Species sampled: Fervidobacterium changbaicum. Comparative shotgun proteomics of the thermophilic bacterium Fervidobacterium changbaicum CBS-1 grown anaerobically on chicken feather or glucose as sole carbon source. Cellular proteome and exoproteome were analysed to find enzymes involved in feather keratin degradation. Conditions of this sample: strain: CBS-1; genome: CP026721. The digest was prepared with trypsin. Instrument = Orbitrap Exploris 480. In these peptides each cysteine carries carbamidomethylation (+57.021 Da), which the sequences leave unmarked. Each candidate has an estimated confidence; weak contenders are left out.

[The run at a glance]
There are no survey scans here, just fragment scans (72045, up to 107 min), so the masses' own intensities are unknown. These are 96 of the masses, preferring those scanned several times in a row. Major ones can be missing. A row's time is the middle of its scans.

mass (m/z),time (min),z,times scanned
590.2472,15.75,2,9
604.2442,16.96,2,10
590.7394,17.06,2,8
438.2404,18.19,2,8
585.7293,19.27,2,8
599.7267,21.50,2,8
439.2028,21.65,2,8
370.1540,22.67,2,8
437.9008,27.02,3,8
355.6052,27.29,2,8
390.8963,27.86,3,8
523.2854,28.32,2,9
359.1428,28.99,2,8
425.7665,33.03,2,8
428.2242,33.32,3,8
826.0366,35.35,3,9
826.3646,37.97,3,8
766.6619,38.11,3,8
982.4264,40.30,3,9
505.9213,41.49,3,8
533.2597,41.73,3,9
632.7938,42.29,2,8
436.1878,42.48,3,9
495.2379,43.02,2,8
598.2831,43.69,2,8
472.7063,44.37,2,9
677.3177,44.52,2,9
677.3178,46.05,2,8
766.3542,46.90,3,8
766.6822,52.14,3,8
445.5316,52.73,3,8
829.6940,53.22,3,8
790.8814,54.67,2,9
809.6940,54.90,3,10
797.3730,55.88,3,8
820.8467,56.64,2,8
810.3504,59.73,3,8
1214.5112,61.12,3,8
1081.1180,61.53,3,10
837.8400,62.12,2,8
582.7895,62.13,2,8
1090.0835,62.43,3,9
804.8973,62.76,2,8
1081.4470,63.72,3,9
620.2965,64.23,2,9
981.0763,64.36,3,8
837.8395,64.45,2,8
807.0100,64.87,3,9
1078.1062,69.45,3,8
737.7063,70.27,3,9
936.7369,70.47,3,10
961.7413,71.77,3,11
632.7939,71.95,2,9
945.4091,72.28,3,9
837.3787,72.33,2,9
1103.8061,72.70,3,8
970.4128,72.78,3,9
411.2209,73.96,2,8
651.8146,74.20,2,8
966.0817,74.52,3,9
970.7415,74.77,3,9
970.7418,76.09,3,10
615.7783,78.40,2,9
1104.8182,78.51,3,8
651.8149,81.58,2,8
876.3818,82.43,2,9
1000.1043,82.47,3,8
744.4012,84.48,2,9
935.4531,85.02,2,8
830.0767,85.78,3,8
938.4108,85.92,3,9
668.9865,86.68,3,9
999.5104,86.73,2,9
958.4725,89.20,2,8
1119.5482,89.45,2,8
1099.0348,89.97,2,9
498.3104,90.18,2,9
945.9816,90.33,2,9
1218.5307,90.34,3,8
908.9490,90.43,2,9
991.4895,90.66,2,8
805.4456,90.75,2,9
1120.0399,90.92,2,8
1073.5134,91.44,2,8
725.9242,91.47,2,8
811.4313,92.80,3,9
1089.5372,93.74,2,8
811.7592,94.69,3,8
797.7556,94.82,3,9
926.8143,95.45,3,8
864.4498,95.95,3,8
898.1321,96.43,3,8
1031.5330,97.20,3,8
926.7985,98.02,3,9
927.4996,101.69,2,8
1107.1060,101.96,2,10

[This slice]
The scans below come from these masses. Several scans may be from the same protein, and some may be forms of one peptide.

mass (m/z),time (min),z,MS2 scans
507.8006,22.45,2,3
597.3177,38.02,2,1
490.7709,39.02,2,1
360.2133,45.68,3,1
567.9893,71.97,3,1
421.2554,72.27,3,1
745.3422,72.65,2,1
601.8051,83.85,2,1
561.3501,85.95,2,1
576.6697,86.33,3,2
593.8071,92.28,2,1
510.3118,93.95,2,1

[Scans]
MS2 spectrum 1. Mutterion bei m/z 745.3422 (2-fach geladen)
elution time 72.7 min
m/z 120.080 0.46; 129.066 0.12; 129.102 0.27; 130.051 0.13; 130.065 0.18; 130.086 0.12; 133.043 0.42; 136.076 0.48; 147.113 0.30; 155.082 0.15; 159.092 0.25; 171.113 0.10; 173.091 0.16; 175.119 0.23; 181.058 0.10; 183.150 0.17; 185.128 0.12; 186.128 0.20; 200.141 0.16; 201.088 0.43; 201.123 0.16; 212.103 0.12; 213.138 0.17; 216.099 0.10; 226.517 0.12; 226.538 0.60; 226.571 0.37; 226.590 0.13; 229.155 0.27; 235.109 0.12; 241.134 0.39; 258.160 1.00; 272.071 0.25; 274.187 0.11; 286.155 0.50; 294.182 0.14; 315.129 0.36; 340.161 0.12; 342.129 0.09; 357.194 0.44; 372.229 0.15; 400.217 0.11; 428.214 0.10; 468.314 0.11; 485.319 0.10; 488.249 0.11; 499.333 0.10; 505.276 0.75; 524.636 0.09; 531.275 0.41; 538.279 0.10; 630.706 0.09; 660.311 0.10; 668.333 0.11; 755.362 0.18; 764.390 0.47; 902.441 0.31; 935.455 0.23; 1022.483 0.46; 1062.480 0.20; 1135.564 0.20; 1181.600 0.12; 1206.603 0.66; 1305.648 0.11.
What each peak is: y4 = 505.276, Y immonium = 136.076, F immonium = 120.080, b2 = 201.088, C(cam) immonium = 133.043, b3 = 315.129, y7 = 902.441, y1 = 147.113, y1-H2O = 129.102, y8 = 1062.480, y6 = 755.362, a2 = 173.091, y2 = 294.182, y1-NH3 = 130.086, a4 = 400.217, y4-NH3 = 488.249, y5 = 668.333, b4 = 428.214
What it could be:
  AENLCFSYPNFK | 99%

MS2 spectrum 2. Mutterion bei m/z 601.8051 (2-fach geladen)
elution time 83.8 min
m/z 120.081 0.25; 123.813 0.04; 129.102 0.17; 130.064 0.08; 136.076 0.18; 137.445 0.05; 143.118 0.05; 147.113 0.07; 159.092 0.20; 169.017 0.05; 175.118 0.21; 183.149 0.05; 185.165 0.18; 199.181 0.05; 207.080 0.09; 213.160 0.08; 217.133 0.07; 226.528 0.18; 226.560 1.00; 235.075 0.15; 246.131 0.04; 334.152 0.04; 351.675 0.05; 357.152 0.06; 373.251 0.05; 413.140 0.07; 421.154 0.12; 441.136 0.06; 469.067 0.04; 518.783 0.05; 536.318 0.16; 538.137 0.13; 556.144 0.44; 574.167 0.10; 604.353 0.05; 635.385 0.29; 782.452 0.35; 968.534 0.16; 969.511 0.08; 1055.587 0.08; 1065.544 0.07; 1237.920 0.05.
What each peak is: y6 = 782.452, y5 = 635.385, F immonium = 120.081, y1 = 175.118, W immonium = 159.092, Y immonium = 136.076, y7 = 968.534, y4 = 536.318, b2 = 235.075, b3 = 421.154, a2 = 207.080, b3-CH4SO = 357.152, y3 = 373.251
What it could be:
  M[+15.9949]SWFVYVVR | 99%

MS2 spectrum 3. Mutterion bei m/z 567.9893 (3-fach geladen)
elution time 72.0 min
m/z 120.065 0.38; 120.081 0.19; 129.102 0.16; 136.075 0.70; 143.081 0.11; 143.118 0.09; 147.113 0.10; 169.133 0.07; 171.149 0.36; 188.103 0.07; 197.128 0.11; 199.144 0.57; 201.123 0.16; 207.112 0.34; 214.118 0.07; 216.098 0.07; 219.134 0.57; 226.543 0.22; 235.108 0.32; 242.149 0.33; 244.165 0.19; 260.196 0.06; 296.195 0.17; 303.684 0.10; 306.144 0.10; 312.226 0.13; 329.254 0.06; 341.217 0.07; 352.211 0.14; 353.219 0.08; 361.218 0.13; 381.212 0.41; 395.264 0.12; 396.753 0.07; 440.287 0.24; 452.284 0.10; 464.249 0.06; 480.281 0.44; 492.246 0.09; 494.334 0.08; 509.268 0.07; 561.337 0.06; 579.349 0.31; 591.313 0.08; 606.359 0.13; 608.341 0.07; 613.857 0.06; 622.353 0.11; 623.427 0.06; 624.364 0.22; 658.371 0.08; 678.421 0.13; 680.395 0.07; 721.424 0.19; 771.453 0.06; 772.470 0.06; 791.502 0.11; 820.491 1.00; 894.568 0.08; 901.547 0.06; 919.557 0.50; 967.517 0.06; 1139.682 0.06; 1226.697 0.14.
What each peak is: Y immonium = 136.075, a2 = 207.112, b2 = 235.108, y1-H2O = 129.102, y12 = 1226.697, b3 = 306.144, y1 = 147.113, y8 = 894.568, y12++ = 613.857, y5 = 623.427, y11 = 1139.682, y11-H2O++ = 561.337, y2 = 260.196
What it could be:
  YAAAVSSGTSALHLILK | 99%

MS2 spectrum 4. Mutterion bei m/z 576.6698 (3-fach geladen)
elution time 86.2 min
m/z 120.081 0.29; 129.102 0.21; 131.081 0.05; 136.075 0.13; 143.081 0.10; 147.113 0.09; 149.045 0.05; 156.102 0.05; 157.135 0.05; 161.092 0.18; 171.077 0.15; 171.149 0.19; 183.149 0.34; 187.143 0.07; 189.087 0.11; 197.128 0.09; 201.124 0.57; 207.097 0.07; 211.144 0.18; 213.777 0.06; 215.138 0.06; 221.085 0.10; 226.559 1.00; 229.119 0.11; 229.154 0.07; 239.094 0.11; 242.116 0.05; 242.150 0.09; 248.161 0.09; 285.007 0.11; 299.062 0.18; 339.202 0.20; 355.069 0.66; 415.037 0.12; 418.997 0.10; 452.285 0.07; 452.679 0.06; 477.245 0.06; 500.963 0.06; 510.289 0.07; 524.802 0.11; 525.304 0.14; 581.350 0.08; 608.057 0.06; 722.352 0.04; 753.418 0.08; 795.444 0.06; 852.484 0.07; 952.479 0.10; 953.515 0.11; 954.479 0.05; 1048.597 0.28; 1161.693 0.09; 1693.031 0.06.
What each peak is: a2 = 201.124, y9 = 1048.597, y1-H2O = 129.102, internal-PLQ = 339.202, y9++ isotope = 525.304, Y immonium = 136.075, y9++ = 524.802, b2 = 229.119, y1 = 147.113, y2 = 248.161, y10 = 1161.693, y6 = 753.418, y10++ = 581.350, internal-LPLQ = 452.285, y7 = 852.484, y4 = 510.289
What it could be:
  DLPLQLPVVKDYVTK | 99%

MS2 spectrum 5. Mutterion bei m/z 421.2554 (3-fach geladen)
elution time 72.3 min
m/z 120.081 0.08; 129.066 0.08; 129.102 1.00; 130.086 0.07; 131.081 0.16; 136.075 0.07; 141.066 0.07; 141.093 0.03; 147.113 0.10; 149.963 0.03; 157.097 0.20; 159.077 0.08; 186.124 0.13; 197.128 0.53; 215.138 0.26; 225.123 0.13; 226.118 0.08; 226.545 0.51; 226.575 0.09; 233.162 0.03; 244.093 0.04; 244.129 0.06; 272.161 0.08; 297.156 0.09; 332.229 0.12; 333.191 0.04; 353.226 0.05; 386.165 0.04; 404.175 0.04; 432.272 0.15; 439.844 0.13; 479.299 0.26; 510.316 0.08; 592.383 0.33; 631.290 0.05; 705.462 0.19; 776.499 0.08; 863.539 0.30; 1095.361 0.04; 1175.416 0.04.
What each peak is: y1-H2O = 129.102, y5 = 592.383, y8 = 863.539, a2 = 215.138, y4 = 479.299, y6 = 705.462, y8++ = 432.272, b2-H2O = 225.123, y3 = 332.229, y1 = 147.113, y7 = 776.499, F immonium = 120.081, y10++ = 510.316, internal-GVS-H2O = 226.118, a3 = 272.161, y1-NH3 = 130.086, internal-GVS = 244.129, internal-FGK = 333.191
What it could be:
  ELGVSALLFGKK | 99%

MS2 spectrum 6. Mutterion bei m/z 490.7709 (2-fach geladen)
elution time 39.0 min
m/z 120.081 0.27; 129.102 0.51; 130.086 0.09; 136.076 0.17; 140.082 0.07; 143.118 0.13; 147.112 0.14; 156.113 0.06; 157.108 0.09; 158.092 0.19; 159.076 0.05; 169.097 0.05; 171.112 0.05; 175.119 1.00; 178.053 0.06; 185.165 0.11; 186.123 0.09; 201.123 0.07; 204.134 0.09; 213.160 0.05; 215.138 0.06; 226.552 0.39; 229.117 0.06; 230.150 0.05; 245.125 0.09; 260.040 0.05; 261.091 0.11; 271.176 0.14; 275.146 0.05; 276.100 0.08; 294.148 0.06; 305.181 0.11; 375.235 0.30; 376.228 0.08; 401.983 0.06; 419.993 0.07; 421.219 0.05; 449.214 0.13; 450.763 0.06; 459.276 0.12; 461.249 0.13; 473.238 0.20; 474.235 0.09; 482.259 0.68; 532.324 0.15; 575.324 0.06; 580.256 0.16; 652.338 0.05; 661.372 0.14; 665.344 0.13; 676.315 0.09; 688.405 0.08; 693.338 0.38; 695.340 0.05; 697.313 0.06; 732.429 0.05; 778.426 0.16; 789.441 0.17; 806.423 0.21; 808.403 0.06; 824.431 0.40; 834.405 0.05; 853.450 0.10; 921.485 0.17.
What each peak is: y1 = 175.119, prec-NH3++ = 482.259, y6 = 824.431, b5 = 693.338, b6 = 806.423, y1-NH3 = 158.092, Y immonium = 136.076, a6 = 778.426, b4 = 580.256, y4 = 532.324, y5 = 661.372, y2-NH3 = 271.176, a5 = 665.344, b3 = 449.214, internal-EM = 261.091, y1-H2O = 157.108, b5-NH3 = 676.315, a3 = 421.219
What it could be:
  RYEMLLR | 99%

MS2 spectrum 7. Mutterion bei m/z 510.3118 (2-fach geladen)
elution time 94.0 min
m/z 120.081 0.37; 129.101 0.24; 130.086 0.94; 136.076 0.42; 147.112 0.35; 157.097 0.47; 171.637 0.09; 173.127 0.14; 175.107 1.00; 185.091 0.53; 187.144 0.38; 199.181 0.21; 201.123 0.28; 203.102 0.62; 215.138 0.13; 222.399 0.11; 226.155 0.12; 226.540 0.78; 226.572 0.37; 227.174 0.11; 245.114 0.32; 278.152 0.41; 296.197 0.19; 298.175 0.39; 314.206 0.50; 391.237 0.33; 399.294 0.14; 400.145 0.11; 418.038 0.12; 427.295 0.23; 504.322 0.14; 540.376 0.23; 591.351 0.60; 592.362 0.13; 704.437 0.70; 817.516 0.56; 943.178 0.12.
What each peak is: a2 = 175.107, y1-NH3 = 130.086, y6 = 704.437, b2 = 203.102, y5 = 591.351, y7 = 817.516, b2-H2O = 185.091, internal-LLS = 314.206, y2 = 278.152, b3-H2O = 298.175, internal-TL-CO = 187.144, y1 = 147.112, y3 = 391.237, internal-LS = 201.123, y1-H2O = 129.101, internal-LL-CO = 199.181, internal-LLS-H2O = 296.197, internal-LS-CO = 173.127, y4 = 504.322, internal-TL = 215.138, internal-LL = 227.174
What it could be:
  TTLLSLIMK | 99%

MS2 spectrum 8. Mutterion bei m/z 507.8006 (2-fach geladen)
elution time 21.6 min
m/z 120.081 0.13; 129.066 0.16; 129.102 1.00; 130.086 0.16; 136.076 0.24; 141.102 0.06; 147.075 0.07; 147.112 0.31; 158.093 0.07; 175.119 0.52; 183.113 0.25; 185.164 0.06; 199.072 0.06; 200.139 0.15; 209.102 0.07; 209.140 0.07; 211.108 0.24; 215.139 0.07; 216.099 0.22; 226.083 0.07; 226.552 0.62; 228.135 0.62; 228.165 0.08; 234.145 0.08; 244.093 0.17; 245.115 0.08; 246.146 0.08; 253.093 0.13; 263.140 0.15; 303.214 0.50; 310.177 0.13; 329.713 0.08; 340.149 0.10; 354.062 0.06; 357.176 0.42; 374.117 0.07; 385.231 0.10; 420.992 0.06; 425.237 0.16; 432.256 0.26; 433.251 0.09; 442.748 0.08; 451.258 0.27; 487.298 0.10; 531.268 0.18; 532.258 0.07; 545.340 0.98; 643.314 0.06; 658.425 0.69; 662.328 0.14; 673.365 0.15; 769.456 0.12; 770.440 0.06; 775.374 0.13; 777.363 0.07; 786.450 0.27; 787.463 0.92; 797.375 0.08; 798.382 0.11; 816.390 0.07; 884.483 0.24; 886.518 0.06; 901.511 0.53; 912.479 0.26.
What each peak is: y4 = 545.340, y6 = 787.463, y5 = 658.425, b2 = 228.135, y7 = 901.511, y1 = 175.119, y2 = 303.214, b3 = 357.176, y7++ = 451.258, y3 = 432.256, b2-NH3 = 211.108, y7-NH3 = 884.483, internal-NE-CO = 216.099, internal-NE = 244.093, a2 = 200.139, y6-H2O = 769.456, b3-NH3 = 340.149, y6-H2O++ = 385.231, y7-NH3++ = 442.748, y5++ = 329.713, y1-NH3 = 158.093, internal-NE-H2O = 226.083, y6-NH3 = 770.440
What it could be:
  LNEIIEKR | 99%

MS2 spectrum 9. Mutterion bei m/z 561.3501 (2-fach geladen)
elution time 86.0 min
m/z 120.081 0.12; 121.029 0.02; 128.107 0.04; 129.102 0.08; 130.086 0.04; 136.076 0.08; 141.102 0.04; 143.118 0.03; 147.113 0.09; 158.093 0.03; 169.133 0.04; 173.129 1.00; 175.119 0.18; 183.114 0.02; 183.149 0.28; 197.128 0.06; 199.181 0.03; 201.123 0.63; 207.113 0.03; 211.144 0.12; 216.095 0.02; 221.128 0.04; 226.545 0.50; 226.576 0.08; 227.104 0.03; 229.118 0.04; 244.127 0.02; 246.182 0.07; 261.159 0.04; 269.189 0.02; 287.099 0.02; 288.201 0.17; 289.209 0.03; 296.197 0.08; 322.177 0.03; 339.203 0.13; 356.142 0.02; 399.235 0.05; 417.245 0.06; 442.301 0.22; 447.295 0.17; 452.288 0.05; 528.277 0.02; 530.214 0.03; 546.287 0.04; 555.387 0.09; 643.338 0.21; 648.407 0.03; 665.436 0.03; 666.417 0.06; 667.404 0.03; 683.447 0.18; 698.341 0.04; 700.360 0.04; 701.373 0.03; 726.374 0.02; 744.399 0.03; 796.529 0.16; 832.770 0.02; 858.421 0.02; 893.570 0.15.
Compared with scan 4, the neutral mass is about 606.30 Da lighter. Recurring here: that scan's b2 and y1. Shifted by that mass: scan 4's y7 to 246.182 (y2 here), y9 to 442.301 (y4 here), y10 to 555.387 (y5 here).
What each peak is: a2 = 201.123, y4 = 442.301, y6 = 683.447, y8++ = 447.295, y7 = 796.529, internal-PLQ = 339.203, y5 = 555.387, y1 = 147.113, y1-H2O = 129.102, internal-PVV = 296.197, y2 = 246.182, y6-NH3 = 666.417, internal-LPLQ = 452.288, b2 = 229.118, y1-NH3 = 130.086, internal-PLQLPV = 648.407
What it could be:
  DLPLQLPVVK | 99%

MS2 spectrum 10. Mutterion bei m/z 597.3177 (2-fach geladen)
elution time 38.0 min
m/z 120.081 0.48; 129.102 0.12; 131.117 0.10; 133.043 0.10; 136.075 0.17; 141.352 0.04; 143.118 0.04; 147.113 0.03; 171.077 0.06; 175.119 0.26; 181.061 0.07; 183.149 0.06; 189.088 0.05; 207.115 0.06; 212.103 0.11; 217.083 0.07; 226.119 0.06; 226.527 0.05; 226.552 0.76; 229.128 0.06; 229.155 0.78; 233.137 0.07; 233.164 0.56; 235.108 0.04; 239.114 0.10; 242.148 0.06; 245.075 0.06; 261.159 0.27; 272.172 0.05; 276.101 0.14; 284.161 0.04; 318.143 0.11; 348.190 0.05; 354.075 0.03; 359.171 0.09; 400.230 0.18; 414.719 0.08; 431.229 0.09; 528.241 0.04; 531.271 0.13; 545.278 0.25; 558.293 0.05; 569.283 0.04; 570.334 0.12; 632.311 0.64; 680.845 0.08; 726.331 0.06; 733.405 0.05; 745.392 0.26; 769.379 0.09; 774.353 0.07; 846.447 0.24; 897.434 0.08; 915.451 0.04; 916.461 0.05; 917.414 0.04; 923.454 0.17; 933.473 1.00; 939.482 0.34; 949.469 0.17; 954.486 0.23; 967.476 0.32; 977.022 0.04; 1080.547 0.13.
What each peak is: y9 = 933.473, y6 = 632.311, a2 = 233.164, F immonium = 120.081, b2 = 261.159, y1 = 175.119, y7 = 745.392, y5 = 545.278, y8 = 846.447, y10 = 1080.547, y3 = 431.229, y8-H2O++ = 414.719, internal-ST-H2O = 171.077, internal-FS-CO = 207.115, internal-ST = 189.088, b3 = 348.190, y9-H2O = 915.451, internal-FS = 235.108
What it could be:
  IFSTLSGGQQR | 99%

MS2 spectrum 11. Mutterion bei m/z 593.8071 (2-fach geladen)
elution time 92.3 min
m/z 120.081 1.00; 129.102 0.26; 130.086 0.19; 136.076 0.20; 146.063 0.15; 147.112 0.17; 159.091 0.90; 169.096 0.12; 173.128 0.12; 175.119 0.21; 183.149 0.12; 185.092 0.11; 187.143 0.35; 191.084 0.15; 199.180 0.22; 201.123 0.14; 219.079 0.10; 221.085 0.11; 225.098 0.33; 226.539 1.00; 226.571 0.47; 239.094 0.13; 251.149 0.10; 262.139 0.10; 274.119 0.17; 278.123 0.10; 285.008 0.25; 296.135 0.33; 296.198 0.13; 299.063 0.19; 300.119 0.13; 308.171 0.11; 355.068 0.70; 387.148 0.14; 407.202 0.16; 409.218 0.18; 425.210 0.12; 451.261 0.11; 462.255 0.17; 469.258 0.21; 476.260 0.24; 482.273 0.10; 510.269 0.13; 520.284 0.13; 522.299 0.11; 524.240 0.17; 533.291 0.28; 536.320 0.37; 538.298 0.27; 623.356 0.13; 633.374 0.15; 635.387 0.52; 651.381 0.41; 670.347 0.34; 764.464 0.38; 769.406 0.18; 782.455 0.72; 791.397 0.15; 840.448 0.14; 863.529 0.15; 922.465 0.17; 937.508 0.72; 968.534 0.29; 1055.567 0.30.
Compared with scan 2, this peptide measures about 16.00 Da lighter. The peaks in common include scan 2's y1, y4, y5, y6 and y7. Moved by the same mass: scan 2's b2 to 219.079.
What each peak is: F immonium = 120.081, W immonium = 159.091, y6 = 782.455, y5 = 635.387, y4 = 536.320, y8 = 1055.567, y7 = 968.534, y7-NH3++ = 476.260, y1 = 175.119, Y immonium = 136.076, a2 = 191.084, b3-H2O = 387.148, b2 = 219.079
What it could be:
  MSWFVYVVR | 99%

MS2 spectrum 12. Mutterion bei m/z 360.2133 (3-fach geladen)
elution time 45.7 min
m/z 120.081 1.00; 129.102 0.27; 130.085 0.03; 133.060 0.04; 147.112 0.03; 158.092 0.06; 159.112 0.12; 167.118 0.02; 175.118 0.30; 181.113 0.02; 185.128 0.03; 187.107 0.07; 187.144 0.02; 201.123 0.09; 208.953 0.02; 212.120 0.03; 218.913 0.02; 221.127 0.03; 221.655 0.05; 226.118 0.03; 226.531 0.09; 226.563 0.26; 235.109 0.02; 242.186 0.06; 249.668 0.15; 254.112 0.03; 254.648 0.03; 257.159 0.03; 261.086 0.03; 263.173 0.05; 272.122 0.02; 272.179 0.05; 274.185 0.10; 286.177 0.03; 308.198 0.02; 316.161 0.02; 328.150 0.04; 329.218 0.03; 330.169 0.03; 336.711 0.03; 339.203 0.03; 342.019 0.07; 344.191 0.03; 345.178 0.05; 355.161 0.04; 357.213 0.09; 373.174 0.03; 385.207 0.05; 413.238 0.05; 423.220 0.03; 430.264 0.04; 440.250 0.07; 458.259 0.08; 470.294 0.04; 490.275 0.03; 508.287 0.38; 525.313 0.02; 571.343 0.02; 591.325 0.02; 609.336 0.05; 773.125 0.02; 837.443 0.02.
What each peak is: F immonium = 120.081, y4 = 508.287, y1 = 175.118, internal-SV-CO = 159.112, y2 = 274.185, b3 = 357.213, internal-KDIT = 458.259, internal-SV = 187.107, y1-NH3 = 158.092, b2 = 242.186, y5 = 609.336, b4 = 470.294, y2-NH3 = 257.159, b3-H2O = 339.203, y4++ = 254.648, y4-H2O = 490.275, b5++ = 286.177, y3-NH3 = 344.191, a3 = 329.218, internal-FS = 235.109, y7 = 837.443, b5 = 571.343, y5-H2O = 591.325, y3++ = 181.113
What it could be:
  LKDITFSVR | 99%

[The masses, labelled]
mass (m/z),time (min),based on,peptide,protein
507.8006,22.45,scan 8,LNEIIEKR,DegT/DnrJ/EryC1/StrS family aminotransferase (A0ABX5QUT8)
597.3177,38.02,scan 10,IFSTLSGGQQR,ABC transporter ATP-binding protein (A0ABX5QRH6)
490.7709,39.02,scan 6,RYEMLLR,DegT/DnrJ/EryC1/StrS family aminotransferase (A0ABX5QUT8)
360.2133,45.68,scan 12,LKDITFSVR,ABC transporter ATP-binding protein (A0ABX5QRH6)
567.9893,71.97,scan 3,YAAAVSSGTSALHLILK,DegT/DnrJ/EryC1/StrS family aminotransferase (A0ABX5QUT8)
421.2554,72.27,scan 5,ELGVSALLFGKK,-
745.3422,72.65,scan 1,AENLCFSYPNFK,ABC transporter ATP-binding protein (A0ABX5QRH6)
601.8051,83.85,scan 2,M[+15.9949]SWFVYVVR,DegT/DnrJ/EryC1/StrS family aminotransferase (A0ABX5QUT8)
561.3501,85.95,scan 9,DLPLQLPVVK,DegT/DnrJ/EryC1/StrS family aminotransferase (A0ABX5QUT8)
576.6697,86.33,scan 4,DLPLQLPVVKDYVTK,DegT/DnrJ/EryC1/StrS family aminotransferase (A0ABX5QUT8)
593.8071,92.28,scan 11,MSWFVYVVR,DegT/DnrJ/EryC1/StrS family aminotransferase (A0ABX5QUT8)
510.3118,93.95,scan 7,TTLLSLIMK,ABC transporter ATP-binding protein (A0ABX5QRH6)

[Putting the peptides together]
- Scans 1, 7, 10 and 12: 4 peptides of ABC transporter ATP-binding protein (CBS1_04375, A0ABX5QRH6). These scans cover residues 9-29, 45-53 and 137-147 of its 256 residues.
- Scans 2, 3, 4, 6, 8, 9 and 11: 6 peptides of DegT/DnrJ/EryC1/StrS family aminotransferase (CBS1_09345, A0ABX5QUT8). These scans cover residues 55-71, 255-262 and 268-298 of its 385 residues.